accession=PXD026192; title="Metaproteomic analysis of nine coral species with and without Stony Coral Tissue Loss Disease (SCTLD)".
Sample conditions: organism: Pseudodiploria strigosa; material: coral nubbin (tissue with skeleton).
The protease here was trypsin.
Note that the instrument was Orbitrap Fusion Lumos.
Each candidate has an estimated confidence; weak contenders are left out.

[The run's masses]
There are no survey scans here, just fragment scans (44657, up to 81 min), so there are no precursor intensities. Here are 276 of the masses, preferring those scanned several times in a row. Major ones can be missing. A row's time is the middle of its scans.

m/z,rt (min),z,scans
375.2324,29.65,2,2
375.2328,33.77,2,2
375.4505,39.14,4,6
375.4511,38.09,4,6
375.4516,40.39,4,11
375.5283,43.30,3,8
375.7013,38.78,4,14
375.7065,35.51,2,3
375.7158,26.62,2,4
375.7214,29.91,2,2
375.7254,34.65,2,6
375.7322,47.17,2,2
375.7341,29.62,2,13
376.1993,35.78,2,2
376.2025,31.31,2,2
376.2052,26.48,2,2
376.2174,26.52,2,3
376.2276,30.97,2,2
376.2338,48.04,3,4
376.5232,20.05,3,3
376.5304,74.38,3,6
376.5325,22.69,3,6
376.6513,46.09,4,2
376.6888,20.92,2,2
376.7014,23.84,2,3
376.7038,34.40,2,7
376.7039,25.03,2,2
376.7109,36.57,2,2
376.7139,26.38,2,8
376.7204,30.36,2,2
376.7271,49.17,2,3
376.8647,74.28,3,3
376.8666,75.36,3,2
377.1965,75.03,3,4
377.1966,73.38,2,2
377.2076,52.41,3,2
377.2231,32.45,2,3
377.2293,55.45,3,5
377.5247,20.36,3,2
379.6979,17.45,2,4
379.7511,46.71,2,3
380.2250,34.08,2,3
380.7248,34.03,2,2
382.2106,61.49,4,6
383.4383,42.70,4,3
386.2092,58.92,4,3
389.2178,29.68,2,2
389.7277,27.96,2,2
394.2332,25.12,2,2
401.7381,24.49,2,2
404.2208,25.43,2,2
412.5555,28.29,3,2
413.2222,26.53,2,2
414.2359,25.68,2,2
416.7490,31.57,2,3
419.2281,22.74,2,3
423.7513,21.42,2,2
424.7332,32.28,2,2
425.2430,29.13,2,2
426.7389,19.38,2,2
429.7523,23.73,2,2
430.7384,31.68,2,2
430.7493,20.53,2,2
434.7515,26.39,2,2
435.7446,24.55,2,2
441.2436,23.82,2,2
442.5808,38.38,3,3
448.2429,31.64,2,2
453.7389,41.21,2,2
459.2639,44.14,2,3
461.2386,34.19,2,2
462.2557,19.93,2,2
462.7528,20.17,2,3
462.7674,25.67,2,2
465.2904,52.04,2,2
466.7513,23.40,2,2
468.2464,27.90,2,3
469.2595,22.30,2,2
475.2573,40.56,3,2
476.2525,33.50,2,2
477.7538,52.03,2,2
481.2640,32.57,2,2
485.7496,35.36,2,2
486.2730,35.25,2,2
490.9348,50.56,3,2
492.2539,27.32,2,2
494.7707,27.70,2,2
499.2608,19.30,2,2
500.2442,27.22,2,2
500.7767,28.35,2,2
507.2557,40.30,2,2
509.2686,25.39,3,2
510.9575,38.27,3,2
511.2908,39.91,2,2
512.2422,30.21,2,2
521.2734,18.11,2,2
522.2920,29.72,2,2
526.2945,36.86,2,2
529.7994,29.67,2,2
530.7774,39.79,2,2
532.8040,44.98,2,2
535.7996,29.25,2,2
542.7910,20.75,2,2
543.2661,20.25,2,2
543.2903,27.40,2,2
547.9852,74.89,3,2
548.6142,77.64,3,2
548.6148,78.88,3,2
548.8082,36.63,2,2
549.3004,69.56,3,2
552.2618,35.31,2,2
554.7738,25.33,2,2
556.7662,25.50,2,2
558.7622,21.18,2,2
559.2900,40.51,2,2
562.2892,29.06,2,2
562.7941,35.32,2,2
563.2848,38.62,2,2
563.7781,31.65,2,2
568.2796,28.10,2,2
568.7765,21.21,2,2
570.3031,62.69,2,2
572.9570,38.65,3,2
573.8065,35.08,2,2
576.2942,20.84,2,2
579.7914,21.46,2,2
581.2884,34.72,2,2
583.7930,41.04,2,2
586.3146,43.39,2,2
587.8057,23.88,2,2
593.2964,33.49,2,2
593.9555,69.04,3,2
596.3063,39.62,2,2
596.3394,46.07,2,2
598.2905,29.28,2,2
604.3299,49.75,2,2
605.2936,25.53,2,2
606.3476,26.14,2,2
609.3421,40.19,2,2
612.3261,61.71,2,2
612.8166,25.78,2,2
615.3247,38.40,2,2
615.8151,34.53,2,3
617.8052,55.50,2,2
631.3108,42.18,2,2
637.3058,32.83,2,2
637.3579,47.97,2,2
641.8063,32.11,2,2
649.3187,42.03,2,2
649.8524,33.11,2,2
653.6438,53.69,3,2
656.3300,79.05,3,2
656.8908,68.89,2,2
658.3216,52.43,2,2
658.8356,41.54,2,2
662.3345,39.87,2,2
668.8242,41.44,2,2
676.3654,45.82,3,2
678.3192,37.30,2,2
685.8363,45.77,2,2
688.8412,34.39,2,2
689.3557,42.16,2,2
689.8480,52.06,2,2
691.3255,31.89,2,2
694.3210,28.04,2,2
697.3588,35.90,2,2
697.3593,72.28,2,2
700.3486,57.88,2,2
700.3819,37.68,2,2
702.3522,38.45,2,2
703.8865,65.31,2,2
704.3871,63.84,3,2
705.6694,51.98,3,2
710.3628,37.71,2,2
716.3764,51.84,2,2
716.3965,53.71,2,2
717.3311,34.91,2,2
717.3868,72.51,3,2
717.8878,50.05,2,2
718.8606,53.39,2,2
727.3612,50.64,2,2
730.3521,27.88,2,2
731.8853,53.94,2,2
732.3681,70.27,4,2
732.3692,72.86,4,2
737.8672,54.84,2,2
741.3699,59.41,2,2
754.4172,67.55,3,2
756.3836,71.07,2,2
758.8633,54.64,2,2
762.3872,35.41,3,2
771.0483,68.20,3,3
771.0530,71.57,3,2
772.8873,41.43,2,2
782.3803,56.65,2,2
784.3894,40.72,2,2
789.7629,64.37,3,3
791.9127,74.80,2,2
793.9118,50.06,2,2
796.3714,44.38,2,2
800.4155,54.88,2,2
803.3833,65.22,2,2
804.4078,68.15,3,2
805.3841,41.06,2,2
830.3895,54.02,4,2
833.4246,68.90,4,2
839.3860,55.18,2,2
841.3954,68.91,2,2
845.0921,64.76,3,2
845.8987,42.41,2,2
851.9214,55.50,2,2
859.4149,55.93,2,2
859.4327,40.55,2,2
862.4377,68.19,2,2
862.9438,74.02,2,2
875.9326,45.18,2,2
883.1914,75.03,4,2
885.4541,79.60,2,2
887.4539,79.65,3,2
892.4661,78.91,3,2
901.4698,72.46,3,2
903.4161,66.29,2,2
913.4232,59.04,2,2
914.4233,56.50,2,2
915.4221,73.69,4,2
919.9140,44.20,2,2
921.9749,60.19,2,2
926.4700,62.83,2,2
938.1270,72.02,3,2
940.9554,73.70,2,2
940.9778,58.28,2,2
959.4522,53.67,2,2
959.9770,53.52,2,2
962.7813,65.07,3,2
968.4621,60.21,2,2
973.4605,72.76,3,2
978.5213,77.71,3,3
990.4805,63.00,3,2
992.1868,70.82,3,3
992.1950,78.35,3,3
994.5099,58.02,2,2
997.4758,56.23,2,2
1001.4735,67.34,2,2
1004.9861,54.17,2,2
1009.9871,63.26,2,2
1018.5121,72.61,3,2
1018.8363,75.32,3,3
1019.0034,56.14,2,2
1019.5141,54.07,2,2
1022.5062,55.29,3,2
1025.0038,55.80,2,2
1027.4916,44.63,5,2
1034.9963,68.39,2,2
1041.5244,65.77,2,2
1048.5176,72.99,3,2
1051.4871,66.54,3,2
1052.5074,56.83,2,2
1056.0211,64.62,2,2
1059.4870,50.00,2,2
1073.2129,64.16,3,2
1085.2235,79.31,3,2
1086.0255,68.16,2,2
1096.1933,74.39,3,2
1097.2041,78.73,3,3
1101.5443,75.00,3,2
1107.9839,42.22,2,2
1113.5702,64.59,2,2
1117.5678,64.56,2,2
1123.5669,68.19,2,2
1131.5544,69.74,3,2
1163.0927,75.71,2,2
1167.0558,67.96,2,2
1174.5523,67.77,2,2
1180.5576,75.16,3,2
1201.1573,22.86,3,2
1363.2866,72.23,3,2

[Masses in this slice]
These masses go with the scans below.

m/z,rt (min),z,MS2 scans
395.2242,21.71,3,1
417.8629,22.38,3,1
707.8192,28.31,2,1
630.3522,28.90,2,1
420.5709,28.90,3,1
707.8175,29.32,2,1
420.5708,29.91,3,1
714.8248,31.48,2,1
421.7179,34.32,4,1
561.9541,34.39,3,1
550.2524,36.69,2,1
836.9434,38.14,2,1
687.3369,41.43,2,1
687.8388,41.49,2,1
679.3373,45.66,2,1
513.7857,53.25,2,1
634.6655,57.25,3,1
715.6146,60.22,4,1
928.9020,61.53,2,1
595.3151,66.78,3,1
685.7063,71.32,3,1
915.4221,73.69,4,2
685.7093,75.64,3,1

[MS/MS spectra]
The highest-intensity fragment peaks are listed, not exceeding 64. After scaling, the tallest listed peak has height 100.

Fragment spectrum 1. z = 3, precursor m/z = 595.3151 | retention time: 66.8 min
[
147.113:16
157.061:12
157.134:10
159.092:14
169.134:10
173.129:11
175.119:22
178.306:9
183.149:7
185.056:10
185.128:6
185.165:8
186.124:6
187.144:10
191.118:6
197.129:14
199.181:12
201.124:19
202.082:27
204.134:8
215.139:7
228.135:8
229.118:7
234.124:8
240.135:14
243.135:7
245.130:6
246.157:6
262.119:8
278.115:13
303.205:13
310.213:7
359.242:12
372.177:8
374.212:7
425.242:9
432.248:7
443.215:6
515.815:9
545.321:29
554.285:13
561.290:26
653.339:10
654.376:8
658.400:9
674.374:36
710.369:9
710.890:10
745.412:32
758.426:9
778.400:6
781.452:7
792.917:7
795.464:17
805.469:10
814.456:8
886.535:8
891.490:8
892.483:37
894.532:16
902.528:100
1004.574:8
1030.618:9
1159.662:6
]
Marked peaks: no ion series assigned
Proposed peptides: none found

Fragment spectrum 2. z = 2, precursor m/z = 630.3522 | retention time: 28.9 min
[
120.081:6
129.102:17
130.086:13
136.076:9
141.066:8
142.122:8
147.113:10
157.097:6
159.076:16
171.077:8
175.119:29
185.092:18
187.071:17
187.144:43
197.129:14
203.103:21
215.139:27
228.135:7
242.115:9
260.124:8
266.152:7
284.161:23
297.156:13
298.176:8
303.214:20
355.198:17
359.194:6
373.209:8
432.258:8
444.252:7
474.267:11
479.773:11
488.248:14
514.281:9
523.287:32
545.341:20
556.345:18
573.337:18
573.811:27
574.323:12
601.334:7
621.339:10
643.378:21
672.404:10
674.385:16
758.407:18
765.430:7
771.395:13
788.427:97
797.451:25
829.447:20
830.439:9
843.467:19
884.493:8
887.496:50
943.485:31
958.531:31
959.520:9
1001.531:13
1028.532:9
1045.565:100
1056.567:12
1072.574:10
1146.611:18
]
Marked peaks: y1 +R = 175.119, y2 +K = 303.214, y3 +E = 432.258, y4 +I = 545.341, y5 +E = 674.385, y6 +N = 788.427, y7 +V = 887.496, y7++ = 444.252, y8 +A = 958.531, y8++ = 479.773, y9 +S = 1045.565, y9++ = 523.287, y10 +T = 1146.611, y10++ = 573.811, b2 +LT = 215.139, b4 +SA = 373.209, y6-NH3 = 771.395, y9-NH3 = 1028.532, y9-H2O++ = 514.281, b2-H2O = 197.129, b3-H2O = 284.161, b4-H2O = 355.198, a2 = 187.144, int. SA-H2O = 141.066, int. SA = 159.076, int. TSA-H2O = 242.115, int. TSA = 260.124, int. TSAV = 359.194
Proposed peptides:
1) LTSAVNEIEKR - 0.99

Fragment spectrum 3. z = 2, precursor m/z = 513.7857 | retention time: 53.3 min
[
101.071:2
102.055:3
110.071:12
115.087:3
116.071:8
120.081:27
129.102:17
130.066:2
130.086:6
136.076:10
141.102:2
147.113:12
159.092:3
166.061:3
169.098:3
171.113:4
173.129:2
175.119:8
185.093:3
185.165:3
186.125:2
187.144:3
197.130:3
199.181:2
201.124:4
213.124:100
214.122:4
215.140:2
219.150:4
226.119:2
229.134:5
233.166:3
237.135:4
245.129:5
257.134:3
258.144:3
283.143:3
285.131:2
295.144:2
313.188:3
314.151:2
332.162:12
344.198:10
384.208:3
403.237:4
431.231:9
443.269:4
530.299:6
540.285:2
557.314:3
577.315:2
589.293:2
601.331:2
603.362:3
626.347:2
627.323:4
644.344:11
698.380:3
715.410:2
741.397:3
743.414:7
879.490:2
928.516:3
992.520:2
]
Marked peaks: y1 +P = 116.071, y2 +P = 213.124, b2 +SP = 185.093, b3 +F = 332.162, b4 +V = 431.231, b5 +V = 530.299, b6 +N = 644.344, b7 +V = 743.414, b3-H2O = 314.151, a4 = 403.237, int. AP-CO = 141.102, int. AP = 169.098, int. VA = 171.113, int. PF = 245.129, int. VVN = 313.188, int. PFV = 344.198, int. PFVV = 443.269, int. PFVVN = 557.314, immonium F = 120.081
Proposed peptides:
1) SPFVVNVAPP - 0.99

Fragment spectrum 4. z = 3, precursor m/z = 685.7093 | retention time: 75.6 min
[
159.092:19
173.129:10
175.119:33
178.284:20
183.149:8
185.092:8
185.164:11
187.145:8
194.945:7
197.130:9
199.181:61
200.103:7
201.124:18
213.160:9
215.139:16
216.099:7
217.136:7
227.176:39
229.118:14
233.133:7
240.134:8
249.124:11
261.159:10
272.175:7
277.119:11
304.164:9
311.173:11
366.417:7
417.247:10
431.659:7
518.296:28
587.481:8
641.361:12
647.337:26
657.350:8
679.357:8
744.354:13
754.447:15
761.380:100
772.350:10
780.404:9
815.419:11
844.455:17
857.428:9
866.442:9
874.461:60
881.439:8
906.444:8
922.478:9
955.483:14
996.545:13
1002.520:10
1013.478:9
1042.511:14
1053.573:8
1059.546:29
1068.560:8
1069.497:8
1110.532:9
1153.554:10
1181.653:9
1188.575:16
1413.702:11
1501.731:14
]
Marked peaks: y1 +R = 175.119, y2 +E = 304.164, y3 +L = 417.247, y4 +T = 518.296, y5 +E = 647.337, y6 +N = 761.380, y7 +L = 874.461, y8 +Q = 1002.520, y9 +G = 1059.546, y10 +E = 1188.575, y13 +AEL = 1501.731, y14++ +K = 815.419, b2 +LL = 227.176, b7 = 754.447, b11 = 1181.653, y6-NH3 = 744.354, y7-NH3 = 857.428, y9-NH3 = 1042.511, y12-NH3 = 1413.702, a2 = 199.181, int. TL-CO = 187.145, int. TL-H2O = 197.130, int. AQ = 200.103, int. TL = 215.139
Proposed peptides:
1) LLAQKAELEGQLNETLER - 0.99

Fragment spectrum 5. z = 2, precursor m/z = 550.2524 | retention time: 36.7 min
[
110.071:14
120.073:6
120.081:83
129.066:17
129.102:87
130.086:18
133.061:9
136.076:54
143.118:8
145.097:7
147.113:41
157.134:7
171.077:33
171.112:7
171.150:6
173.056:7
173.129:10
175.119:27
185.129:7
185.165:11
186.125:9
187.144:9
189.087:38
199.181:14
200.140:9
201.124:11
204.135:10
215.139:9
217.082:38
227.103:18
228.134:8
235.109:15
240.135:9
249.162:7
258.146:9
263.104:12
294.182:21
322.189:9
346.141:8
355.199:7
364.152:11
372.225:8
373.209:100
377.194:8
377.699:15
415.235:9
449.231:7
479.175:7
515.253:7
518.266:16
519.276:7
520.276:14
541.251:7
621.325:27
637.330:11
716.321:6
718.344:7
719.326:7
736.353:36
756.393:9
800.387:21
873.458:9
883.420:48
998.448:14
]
Marked peaks: y1 +K = 147.113, y3 +PE = 373.209, y4 +F = 520.276, y5 +T = 621.325, y6 +D = 736.353, y7 +F = 883.420, y8 +D = 998.448, b2 +TD = 217.082, b3 +F = 364.152, b4 +D = 479.175, y1-H2O = 129.102, y1-NH3 = 130.086, y2-H2O = 258.146, y3-H2O = 355.199, y6-H2O = 718.344, y6-NH3 = 719.326, b3-H2O = 346.141, a2 = 189.087, precursor-H2O++ = 541.251, int. PE = 227.103, int. DF-CO = 235.109, int. DF = 263.104, immonium F = 120.081
Proposed peptides:
1) TDFDTFPEK - 0.99

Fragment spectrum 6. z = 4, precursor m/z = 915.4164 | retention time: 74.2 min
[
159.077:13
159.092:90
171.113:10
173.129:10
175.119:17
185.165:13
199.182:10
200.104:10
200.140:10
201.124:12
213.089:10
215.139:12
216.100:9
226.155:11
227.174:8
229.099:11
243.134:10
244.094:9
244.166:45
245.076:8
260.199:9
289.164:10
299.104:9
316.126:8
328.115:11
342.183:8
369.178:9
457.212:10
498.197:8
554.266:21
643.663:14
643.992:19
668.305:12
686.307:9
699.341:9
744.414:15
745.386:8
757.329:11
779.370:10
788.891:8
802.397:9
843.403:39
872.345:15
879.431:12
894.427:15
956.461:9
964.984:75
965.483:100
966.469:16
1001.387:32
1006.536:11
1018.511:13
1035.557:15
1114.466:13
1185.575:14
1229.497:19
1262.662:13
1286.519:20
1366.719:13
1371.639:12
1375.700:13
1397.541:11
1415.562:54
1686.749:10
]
Marked peaks: no ion series assigned
Proposed peptides: unassigned

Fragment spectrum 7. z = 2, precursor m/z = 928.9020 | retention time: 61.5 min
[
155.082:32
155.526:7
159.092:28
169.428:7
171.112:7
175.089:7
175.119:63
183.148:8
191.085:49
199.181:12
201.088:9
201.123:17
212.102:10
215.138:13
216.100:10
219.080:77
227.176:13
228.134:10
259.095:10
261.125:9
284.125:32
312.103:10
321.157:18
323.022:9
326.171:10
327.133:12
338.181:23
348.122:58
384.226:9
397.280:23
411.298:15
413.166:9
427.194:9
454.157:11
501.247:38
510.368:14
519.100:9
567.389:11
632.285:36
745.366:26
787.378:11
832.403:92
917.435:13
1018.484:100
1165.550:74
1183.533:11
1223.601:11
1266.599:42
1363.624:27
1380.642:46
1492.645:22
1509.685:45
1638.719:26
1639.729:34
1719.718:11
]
Marked peaks: y1 +R = 175.119, y2 +Y = 338.181, y3 +Y = 501.247, y4 +M = 632.285, y5 +L = 745.366, y6 +S = 832.403, y7 +W = 1018.484, y8 +F = 1165.550, y9 +T = 1266.599, y10 +N = 1380.642, y11 +E = 1509.685, y12 +E = 1638.719, b2 +M(ox)A = 219.080, b3 +E = 348.122, y2-NH3 = 321.157, y10-NH3 = 1363.624, y11-NH3 = 1492.645, b2-CH4SO = 155.082, b3-CH4SO = 284.125, b4-CH4SO = 413.166, a2 = 191.085, int. AE = 201.088, int. SL = 201.123, int. NT = 216.100, int. EE = 259.095, int. YY = 327.133, immonium W = 159.092, y12 13C = 1639.729
Proposed peptides:
1) M(ox)AEENTFWSLMYYR - 0.99

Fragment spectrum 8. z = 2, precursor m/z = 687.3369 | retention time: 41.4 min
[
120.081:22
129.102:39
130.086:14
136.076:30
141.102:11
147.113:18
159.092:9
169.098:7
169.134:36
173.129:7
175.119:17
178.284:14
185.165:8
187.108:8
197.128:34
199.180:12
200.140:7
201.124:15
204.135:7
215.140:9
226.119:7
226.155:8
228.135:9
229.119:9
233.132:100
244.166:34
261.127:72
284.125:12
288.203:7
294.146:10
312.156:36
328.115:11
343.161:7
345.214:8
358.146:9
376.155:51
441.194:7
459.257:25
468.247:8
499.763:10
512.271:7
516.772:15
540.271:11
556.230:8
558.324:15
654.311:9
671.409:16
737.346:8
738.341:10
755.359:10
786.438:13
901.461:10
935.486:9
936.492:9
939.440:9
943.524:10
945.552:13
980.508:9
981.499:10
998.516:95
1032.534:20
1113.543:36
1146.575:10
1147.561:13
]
Marked peaks: y1 +K = 147.113, y2 +P = 244.166, y3 +T = 345.214, y4 +N = 459.257, y5 +V = 558.324, y6 +L = 671.409, y7 +D = 786.438, y8 +D = 901.461, y9 +P = 998.516, y9++ = 499.763, y10 +D = 1113.543, b2 +M(ox)L = 261.127, b3 +D = 376.155, y1-H2O = 129.102, y1-NH3 = 130.086, y2-H2O = 226.155, y9-H2O = 980.508, y9-NH3 = 981.499, b2-CH4SO = 197.128, b3-CH4SO = 312.156, b3-H2O = 358.146, a2 = 233.132, int. LD-CO = 201.124, int. LD = 229.119, int. DPD = 328.115, int. PDDLV = 540.271, int. PDDLVN = 654.311
Proposed peptides:
1) M(ox)LDPDDLVNTPK - 0.99

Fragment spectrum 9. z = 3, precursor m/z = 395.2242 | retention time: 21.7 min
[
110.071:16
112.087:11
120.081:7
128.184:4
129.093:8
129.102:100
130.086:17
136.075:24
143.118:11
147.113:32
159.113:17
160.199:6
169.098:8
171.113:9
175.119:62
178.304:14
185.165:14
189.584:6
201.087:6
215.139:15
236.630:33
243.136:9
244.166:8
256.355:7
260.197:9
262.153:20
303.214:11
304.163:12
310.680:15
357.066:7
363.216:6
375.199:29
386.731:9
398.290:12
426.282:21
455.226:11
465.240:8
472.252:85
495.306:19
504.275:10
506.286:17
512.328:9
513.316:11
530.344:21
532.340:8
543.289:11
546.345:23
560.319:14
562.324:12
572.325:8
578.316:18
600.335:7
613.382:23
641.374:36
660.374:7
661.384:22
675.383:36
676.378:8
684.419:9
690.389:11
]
Marked peaks: y1 +R = 175.119, y2 +E = 304.163, y3 +A = 375.199, y4 +P = 472.252, y4++ = 236.630, y5 +A = 543.289, b4 = 426.282, b5 +S = 513.316, b6 +Q = 641.374, y4-NH3 = 455.226, b5-H2O = 495.306, a4 = 398.290, a6 = 613.382, immonium R-NH3 = 112.087
Proposed peptides:
1) ARVVSQAPAER - 0.99

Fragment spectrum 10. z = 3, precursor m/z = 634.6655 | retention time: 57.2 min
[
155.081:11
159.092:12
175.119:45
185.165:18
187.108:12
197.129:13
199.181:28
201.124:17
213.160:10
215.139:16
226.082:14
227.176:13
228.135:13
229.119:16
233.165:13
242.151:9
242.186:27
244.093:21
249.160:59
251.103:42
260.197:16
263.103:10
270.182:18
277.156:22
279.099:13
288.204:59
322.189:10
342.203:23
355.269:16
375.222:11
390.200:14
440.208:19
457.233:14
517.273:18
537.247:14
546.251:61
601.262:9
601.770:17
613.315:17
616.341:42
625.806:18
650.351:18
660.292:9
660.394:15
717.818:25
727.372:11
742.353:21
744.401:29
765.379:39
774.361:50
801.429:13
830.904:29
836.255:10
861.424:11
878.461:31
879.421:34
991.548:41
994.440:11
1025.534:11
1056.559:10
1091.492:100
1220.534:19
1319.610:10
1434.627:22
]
Marked peaks: y1 +R = 175.119, y2 +F = 322.189, y4 +YQ = 613.315, y5 +E = 742.353, y6++ +H = 440.208, y7 +D = 994.440, y8 +P = 1091.492, y8++ = 546.251, y9 +E = 1220.534, y10 +V = 1319.610, y11 +D = 1434.627, y11++ = 717.818, y12++ +I = 774.361, y13++ +I = 830.904, b2 +IK = 242.186, b3 +I = 355.269, y8-H2O++ = 537.247, y9-H2O++ = 601.770, int. IID = 342.203, int. IDVE = 457.233
Proposed peptides:
1) IKIIDVEPDHEYQFR - 0.99

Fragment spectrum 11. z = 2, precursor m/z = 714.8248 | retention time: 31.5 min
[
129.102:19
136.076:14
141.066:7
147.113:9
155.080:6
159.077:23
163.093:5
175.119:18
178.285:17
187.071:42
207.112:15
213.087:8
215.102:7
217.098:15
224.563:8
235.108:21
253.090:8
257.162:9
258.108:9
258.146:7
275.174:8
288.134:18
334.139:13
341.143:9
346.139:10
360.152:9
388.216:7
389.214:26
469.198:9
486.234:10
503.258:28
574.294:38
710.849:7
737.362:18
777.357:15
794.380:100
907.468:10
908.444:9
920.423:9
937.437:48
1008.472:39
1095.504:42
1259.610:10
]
Marked peaks: no ion series assigned
Proposed peptides: no peptide assigned

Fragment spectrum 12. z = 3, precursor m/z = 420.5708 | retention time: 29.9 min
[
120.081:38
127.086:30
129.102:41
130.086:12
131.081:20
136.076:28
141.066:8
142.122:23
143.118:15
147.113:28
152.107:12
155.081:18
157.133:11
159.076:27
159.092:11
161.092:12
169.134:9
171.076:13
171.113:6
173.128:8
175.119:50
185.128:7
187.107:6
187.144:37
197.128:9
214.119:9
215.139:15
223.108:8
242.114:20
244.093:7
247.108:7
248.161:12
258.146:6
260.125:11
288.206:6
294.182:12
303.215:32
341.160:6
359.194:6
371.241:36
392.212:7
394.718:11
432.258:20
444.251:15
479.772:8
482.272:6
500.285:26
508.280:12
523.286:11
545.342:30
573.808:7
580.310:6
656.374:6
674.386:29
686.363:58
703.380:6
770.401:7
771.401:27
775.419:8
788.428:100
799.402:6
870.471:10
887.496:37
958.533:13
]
The same neutral mass as scan 2, in a different charge state. Recurring here: that scan's y5, y6, y7, y7++, y8, y8++, y9++ and y10++.
Marked peaks: y1 +R = 175.119, y2 +K = 303.215, y3 +E = 432.258, y4 +I = 545.342, y5 +E = 674.386, y6 +N = 788.428, y6++ = 394.718, y7 +V = 887.496, y7++ = 444.251, y8 +A = 958.533, y8++ = 479.772, y9++ +S = 523.286, y10++ +T = 573.808, b2 +LT = 215.139, y5-H2O = 656.374, y6-NH3 = 771.401, y7-NH3 = 870.471, b2-H2O = 197.128, a2 = 187.144, int. SA-CO = 131.081, int. SA-H2O = 141.066, int. AV-CO = 143.118, int. SA = 159.076, int. AV = 171.113, int. VN = 214.119, int. TSA-H2O = 242.114, int. NE = 244.093, int. EK = 258.146, int. TSA = 260.125, int. TSAV = 359.194
Proposed peptides:
1) LTSAVNEIEKR - 0.99

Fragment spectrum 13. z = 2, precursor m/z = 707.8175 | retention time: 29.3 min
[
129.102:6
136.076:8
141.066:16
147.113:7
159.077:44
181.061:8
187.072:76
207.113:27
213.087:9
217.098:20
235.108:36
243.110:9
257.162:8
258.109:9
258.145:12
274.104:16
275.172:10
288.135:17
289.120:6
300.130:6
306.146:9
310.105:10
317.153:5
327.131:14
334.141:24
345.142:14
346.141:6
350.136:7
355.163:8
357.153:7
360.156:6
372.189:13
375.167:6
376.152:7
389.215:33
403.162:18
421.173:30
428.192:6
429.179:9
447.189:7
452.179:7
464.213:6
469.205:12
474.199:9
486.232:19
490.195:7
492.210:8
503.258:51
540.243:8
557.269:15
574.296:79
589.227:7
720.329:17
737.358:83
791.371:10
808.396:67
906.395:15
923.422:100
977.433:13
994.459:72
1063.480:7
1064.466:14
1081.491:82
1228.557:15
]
Marked peaks: y1 +K = 147.113, y2 +Q = 275.172, y3 +N = 389.215, y4 +N = 503.258, y5 +A = 574.296, y6 +Y = 737.358, y7 +A = 808.396, y8 +D = 923.422, y9 +A = 994.459, y10 +S = 1081.491, y11 +F = 1228.557, b2 +GE = 187.072, b3 +F = 334.141, b4 +S = 421.173, b5 +A = 492.210, y1-H2O = 129.102, y2-H2O = 257.162, y2-NH3 = 258.145, y3-NH3 = 372.189, y4-NH3 = 486.232, y5-NH3 = 557.269, y6-NH3 = 720.329, y7-NH3 = 791.371, y8-NH3 = 906.395, y9-NH3 = 977.433, y10-H2O = 1063.480, y10-NH3 = 1064.466, b4-H2O = 403.162, b5-H2O = 474.199, b6-H2O = 589.227, a2 = 159.077, a3 = 306.146, a5 = 464.213, int. FS-CO = 207.113, int. FS-H2O = 217.098, int. FS = 235.108, int. NQ = 243.110, int. ADA = 258.109, int. SAD = 274.104, int. ANN = 300.130, int. SADA = 345.142, int. DAY = 350.136, int. NNQ = 357.153, int. ANNQ = 428.192, immonium Y = 136.076
Proposed peptides:
1) GEFSADAYANNQK - 0.99

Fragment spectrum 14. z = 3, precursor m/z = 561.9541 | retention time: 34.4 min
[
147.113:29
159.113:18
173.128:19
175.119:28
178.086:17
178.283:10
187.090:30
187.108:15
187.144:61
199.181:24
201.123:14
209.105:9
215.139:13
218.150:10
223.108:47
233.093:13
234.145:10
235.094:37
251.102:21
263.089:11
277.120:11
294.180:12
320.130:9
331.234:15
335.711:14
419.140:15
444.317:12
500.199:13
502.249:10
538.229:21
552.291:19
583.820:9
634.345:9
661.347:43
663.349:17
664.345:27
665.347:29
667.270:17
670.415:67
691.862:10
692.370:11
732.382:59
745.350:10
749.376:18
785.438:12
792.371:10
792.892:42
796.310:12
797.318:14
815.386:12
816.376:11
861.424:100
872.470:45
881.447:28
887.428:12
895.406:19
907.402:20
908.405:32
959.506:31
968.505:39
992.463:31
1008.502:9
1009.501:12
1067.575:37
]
Marked peaks: y1 +K = 147.113, y2 +F = 294.180, y8 = 968.505, y9 +V = 1067.575, y10++ +V = 583.820, y11++ +T = 634.345, y12++ +D = 691.862, y13++ +D = 749.376, y14++ +S = 792.892, b2 +VS = 187.108, b5-H2O = 500.199, a2 = 159.113, y12++ 13C = 692.370
Proposed peptides:
1) VSDDTVVSSKDKEFK - 0.99
Another precursor seems to contribute: MMEAGMNIAR (2+), giving y1 = 175.119, b2 = 263.089, y6 = 661.347, y7 = 732.382, y8 = 861.424, y9 = 992.463

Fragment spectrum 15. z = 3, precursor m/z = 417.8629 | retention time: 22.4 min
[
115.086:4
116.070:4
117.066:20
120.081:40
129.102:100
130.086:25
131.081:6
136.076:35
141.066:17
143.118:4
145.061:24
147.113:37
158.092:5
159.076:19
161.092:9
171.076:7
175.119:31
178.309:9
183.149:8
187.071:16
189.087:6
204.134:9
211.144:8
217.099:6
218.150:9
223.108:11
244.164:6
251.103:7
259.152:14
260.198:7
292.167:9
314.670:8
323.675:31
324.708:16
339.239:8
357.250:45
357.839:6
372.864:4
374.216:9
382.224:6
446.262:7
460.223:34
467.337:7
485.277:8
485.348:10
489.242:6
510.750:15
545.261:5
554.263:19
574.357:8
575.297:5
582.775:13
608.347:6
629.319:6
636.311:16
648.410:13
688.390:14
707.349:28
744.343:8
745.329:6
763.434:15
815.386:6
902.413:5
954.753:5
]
Marked peaks: y1 +R = 175.119, y3++ +WR = 259.152, y4++ +E = 323.675, y7++ +SAD = 460.223, y8++ +T = 510.750, y9++ +S = 554.263, y10++ +G = 582.775, b2 +SG = 145.061, y1-NH3 = 158.092, y4-NH3 = 629.319, y4-H2O++ = 314.670, y5-NH3 = 744.343, y6-NH3 = 815.386, y7-NH3 = 902.413, y9-H2O++ = 545.261, a2 = 117.066
Proposed peptides:
1) SGSTSADEWRR - 0.99

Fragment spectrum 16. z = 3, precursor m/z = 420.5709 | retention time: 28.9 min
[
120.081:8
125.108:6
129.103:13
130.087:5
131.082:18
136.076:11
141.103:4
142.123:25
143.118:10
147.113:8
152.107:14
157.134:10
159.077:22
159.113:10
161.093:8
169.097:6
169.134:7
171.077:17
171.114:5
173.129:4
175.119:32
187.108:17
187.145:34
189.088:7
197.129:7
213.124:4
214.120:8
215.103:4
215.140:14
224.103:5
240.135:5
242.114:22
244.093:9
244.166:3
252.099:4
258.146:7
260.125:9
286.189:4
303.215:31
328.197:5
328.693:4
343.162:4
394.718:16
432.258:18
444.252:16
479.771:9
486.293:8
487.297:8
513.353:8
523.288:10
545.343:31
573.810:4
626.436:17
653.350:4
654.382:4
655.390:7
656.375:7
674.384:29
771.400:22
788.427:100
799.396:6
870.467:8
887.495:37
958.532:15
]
The same precursor as scan 12. Shared peaks include that scan's y6, y6++, y7, y7++, y8, y8++, y9++ and y10++.
Marked peaks: y1 +R = 175.119, y2 +K = 303.215, y3 +E = 432.258, y4 +I = 545.343, y5 +E = 674.384, y6 +N = 788.427, y6++ = 394.718, y7 +V = 887.495, y7++ = 444.252, y8 +A = 958.532, y8++ = 479.771, y9++ +S = 523.288, y10++ +T = 573.810, b2 +LT = 215.140, y2-NH3 = 286.189, y5-H2O = 656.375, y5-H2O++ = 328.693, y6-NH3 = 771.400, y7-NH3 = 870.467, b2-H2O = 197.129, a2 = 187.145, int. SA-CO = 131.082, int. AV-CO = 143.118, int. SA = 159.077, int. TS-CO = 161.093, int. TS-H2O = 171.077, int. AV = 171.114, int. TS = 189.088, int. VN = 214.120, int. EK-H2O = 240.135, int. TSA-H2O = 242.114, int. NE = 244.093, int. EK = 258.146, int. TSA = 260.125, int. VNE = 343.162
Proposed peptides:
1) LTSAVNEIEKR - 0.99

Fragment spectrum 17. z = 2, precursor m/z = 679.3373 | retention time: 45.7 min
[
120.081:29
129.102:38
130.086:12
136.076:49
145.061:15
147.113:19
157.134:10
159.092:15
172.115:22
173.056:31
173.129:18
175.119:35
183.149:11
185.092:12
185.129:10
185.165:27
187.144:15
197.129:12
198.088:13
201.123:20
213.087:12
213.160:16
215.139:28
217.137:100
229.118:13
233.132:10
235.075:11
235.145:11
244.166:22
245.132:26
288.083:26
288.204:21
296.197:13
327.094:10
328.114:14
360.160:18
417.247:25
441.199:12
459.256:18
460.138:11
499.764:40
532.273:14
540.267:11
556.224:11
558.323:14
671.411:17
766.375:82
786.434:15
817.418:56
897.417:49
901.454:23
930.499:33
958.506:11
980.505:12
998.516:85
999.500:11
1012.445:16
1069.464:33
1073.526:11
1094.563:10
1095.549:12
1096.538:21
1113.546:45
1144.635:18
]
Compared with scan 8, the neutral mass is about 16.00 Da lighter. The peaks in common include scan 8's y4, y5, y6, y7, y8, y9, y9++ and y10. Shifted by that mass: that scan's b2 to 245.132, b3 to 360.160.
Marked peaks: y1 +K = 147.113, y2 +P = 244.166, y4 +NT = 459.256, y5 +V = 558.323, y6 +L = 671.411, y7 +D = 786.434, y8 +D = 901.454, y9 +P = 998.516, y9++ = 499.764, y10 +D = 1113.546, b2 +ML = 245.132, b3 +D = 360.160, y1-H2O = 129.102, y1-NH3 = 130.086, y9-H2O = 980.505, a2 = 217.137, int. DPD = 328.114, int. LDPD = 441.199, int. PDDLV = 540.267
Proposed peptides:
1) MLDPDDLVNTPK - 0.99

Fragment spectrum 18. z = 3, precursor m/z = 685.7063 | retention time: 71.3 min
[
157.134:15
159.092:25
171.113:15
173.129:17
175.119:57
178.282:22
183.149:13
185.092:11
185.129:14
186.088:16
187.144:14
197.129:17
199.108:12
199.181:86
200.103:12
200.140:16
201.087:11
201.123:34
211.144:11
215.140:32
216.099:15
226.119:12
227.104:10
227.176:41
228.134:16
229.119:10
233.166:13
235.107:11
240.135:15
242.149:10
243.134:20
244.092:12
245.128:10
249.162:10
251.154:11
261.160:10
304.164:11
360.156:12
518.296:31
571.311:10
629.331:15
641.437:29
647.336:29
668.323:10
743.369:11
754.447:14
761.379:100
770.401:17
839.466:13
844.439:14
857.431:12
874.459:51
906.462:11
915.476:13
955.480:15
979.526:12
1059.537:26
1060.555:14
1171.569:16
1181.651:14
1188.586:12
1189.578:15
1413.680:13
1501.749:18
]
The same precursor as scan 4, but 4 min earlier. The peaks in common include scan 4's y2, y4, y5, y6, y7, y9, y10 and y13.
Marked peaks: y1 +R = 175.119, y2 +E = 304.164, y4 +TL = 518.296, y5 +E = 647.336, y6 +N = 761.379, y7 +L = 874.459, y9 +GQ = 1059.537, y10 +E = 1188.586, y13 +AEL = 1501.749, b2 +LL = 227.176, b7 = 754.447, b11 = 1181.651, y5-H2O = 629.331, y6-H2O = 743.369, y7-NH3 = 857.431, y10-NH3 = 1171.569, y12-NH3 = 1413.680, y16-NH3++ = 906.462, a2 = 199.181, int. LA-CO = 157.134, int. LA = 185.129, int. GQ = 186.088, int. TL-CO = 187.144, int. TL-H2O = 197.129, int. AQ = 200.103, int. KA = 200.140, int. AE = 201.087, int. TL = 215.140, int. NE-CO = 216.099, int. LN = 228.134, int. QL = 242.149, int. EL = 243.134, int. NE = 244.092
Proposed peptides:
1) LLAQKAELEGQLNETLER - 0.99

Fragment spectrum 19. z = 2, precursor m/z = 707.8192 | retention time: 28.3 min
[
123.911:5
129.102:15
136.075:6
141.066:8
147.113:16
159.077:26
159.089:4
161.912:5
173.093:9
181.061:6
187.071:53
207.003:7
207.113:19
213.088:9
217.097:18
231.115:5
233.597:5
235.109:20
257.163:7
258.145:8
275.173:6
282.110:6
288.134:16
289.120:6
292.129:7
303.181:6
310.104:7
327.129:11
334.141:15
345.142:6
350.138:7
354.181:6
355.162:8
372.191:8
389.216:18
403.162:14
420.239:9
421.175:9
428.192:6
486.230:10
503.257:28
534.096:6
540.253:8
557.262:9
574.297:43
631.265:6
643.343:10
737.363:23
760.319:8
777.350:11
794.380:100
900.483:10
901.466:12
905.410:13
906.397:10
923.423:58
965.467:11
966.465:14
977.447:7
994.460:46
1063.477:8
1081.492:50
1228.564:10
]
The same precursor as scan 13. Recurring here: that scan's y3, y4, y5, y6, y8, y9, y10 and y11.
Marked peaks: y1 +K = 147.113, y2 +Q = 275.173, y3 +N = 389.216, y4 +N = 503.257, y5 +A = 574.297, y6 +Y = 737.363, y8 +DA = 923.423, y9 +A = 994.460, y10 +S = 1081.492, y11 +F = 1228.564, b2 +GE = 187.071, b3 +F = 334.141, b4 +S = 421.175, y1-H2O = 129.102, y2-H2O = 257.163, y2-NH3 = 258.145, y3-NH3 = 372.191, y4-NH3 = 486.230, y5-NH3 = 557.262, y8-H2O = 905.410, y8-NH3 = 906.397, y9-NH3 = 977.447, y10-H2O = 1063.477, b4-H2O = 403.162, a2 = 159.077, int. FS-CO = 207.113, int. FS-H2O = 217.097, int. FS = 235.109, int. SADA = 345.142, int. DAY = 350.138, int. ANNQ = 428.192, immonium Y = 136.075
Proposed peptides:
1) GEFSADAYANNQK - 0.99

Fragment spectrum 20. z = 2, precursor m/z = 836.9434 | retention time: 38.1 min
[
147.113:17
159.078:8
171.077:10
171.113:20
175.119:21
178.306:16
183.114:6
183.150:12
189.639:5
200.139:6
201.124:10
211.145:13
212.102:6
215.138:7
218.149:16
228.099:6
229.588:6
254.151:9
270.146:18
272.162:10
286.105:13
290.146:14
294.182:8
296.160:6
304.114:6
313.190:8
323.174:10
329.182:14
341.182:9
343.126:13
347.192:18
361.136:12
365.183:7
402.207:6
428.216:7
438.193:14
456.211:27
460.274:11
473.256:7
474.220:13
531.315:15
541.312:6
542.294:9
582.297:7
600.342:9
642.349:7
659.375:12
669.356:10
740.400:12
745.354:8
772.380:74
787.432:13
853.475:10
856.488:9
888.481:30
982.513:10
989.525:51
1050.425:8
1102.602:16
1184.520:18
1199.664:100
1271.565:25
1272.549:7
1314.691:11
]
Marked peaks: y1 +K = 147.113, y2 +A = 218.149, y3 +E = 347.192, y4 +I = 460.274, y5 +A = 531.315, y6 +Q = 659.375, y7 +Q = 787.432, y8 +T = 888.481, y9 +T = 989.525, y10 +L = 1102.602, y11 +P = 1199.664, y11++ = 600.342, y12 +D = 1314.691, b2 +LG = 171.113, b3 +T = 272.162, b5 +SD = 474.220, y2-H2O = 200.139, y2-NH3 = 201.124, y3-H2O = 329.182, y6-NH3 = 642.349, b3-H2O = 254.151, b4-H2O = 341.182, b5-H2O = 456.211, int. GT = 159.078, int. PL-CO = 183.150, int. PL = 211.145, int. LT = 215.138, int. TSD-H2O = 286.105, int. TSD = 304.114, int. GTSD = 361.136, int. PLTTQQ = 669.356
Proposed peptides:
1) LGTSDPLTTQQAIEAK - 0.99

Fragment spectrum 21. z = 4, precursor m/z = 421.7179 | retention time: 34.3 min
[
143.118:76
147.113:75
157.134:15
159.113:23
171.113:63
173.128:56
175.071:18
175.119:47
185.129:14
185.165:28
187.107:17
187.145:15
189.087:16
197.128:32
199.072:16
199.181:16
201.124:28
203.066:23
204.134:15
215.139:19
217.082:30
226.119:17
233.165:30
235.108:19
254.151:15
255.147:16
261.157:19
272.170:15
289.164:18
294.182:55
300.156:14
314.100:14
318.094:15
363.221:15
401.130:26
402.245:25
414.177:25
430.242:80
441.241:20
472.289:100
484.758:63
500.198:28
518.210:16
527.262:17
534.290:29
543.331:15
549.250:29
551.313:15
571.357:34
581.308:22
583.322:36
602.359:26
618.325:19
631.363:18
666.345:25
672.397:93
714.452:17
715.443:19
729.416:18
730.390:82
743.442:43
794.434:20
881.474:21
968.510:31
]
Same neutral mass as scan 14, in a different charge state and at about the same time. Recurring here: scan 14's b2, y1, y2 and y8.
Marked peaks: y1 +K = 147.113, y2 +F = 294.182, y4 +KE = 551.313, y5 +D = 666.345, y6 +K = 794.434, y7 +S = 881.474, y7++ = 441.241, y8 +S = 968.510, y8++ = 484.758, y9++ +V = 534.290, b2 +VS = 187.107, b5 +DDT = 518.210, b5-H2O = 500.198, a2 = 159.113, int. SDD = 318.094
Proposed peptides:
1) VSDDTVVSSKDKEFK - 0.99

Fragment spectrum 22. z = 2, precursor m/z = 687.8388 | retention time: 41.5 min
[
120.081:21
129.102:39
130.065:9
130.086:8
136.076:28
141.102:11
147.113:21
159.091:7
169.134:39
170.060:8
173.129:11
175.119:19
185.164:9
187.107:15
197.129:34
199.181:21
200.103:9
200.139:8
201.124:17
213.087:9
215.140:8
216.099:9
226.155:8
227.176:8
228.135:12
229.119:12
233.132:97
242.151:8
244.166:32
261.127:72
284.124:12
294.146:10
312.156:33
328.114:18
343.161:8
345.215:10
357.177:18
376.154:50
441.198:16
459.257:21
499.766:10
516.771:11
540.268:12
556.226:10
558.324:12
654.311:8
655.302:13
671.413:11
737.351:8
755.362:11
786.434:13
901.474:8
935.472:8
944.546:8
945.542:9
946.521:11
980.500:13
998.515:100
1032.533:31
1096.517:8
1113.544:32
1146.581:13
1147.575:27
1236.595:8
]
Marked peaks: y1 +K = 147.113, y2 +P = 244.166, y3 +T = 345.215, y4 +N = 459.257, y5 +V = 558.324, y6 +L = 671.413, y7 +D = 786.434, y8 +D = 901.474, y9 +P = 998.515, y9++ = 499.766, y10 +D = 1113.544, b2 +M(ox)L = 261.127, b3 +D = 376.154, y1-H2O = 129.102, y1-NH3 = 130.086, y2-H2O = 226.155, y9-H2O = 980.500, y10-NH3 = 1096.517, b2-CH4SO = 197.129, b3-CH4SO = 312.156, a2 = 233.132, int. LD-CO = 201.124, int. DP = 213.087, int. NT = 216.099, int. LD = 229.119, int. DPD = 328.114, int. LDPD = 441.198, int. PDDLV = 540.268, int. PDDLVN = 654.311
Proposed peptides:
1) M(ox)LDPDDLVNTPK via the M+1 peak - 0.99

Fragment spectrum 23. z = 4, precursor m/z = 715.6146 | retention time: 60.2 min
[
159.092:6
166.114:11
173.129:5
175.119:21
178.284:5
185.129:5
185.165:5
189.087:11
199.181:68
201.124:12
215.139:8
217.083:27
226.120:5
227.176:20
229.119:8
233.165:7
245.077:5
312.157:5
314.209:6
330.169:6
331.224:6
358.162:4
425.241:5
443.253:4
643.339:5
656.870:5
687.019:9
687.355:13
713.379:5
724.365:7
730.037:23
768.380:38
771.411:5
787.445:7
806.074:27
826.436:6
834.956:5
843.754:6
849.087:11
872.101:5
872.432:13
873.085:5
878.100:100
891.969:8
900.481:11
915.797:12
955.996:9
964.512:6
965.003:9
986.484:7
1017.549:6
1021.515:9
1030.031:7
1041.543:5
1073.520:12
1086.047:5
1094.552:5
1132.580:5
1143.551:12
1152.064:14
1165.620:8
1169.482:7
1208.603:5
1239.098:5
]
Marked peaks: y1 +R = 175.119, y2 +R = 331.224, y2++ = 166.114, y12++ = 656.870, y15++ +QVE = 834.956, y16++ +M = 900.481, y17++ +Q = 964.512, y17+++ = 643.339, y18++ +M = 1030.031, y18+++ = 687.019, y19++ +E = 1094.552, y19+++ = 730.037, y20++ +D = 1152.064, y20+++ = 768.380, y21++ +I = 1208.603, y21+++ = 806.074, y22+++ +E = 849.087, y23+++ +S = 878.100, y24+++ +I = 915.797, b2 +II = 227.176, b3 +S = 314.209, b4 +E = 443.253, y15-NH3++ = 826.436, y16-NH3++ = 891.969, y17-NH3++ = 955.996, y18-NH3++ = 1021.515, y19-NH3++ = 1086.047, y20-NH3++ = 1143.551, b4-H2O = 425.241, a2 = 199.181, int. IS-CO = 173.129, int. LA = 185.129, int. SE-CO = 189.087, int. IS = 201.124, int. SE = 217.083, int. ID = 229.119, int. ISE-H2O = 312.157, int. ISE = 330.169, int. EID = 358.162, y18+++ 13C = 687.355
Proposed peptides:
1) IISEIDEMQMQVERAQGLANAAERR via the M+1 peak - 0.99

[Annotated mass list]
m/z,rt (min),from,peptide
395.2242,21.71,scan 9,ARVVSQAPAER
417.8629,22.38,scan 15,SGSTSADEWRR
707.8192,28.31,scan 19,GEFSADAYANNQK
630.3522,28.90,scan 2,LTSAVNEIEKR
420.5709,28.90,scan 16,LTSAVNEIEKR
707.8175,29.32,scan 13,GEFSADAYANNQK
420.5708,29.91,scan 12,LTSAVNEIEKR
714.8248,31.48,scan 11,unlabelled
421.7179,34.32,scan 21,VSDDTVVSSKDKEFK
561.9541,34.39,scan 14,VSDDTVVSSKDKEFK
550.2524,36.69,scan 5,TDFDTFPEK
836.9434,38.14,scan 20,LGTSDPLTTQQAIEAK
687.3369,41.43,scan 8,M(ox)LDPDDLVNTPK
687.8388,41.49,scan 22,M(ox)LDPDDLVNTPK via the M+1 peak
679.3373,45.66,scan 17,MLDPDDLVNTPK
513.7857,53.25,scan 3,SPFVVNVAPP
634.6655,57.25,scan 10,IKIIDVEPDHEYQFR
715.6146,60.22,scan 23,IISEIDEMQMQVERAQGLANAAERR via the M+1 peak
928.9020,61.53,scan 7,M(ox)AEENTFWSLMYYR
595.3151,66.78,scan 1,unlabelled
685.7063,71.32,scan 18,LLAQKAELEGQLNETLER
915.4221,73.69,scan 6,unlabelled
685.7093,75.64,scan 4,LLAQKAELEGQLNETLER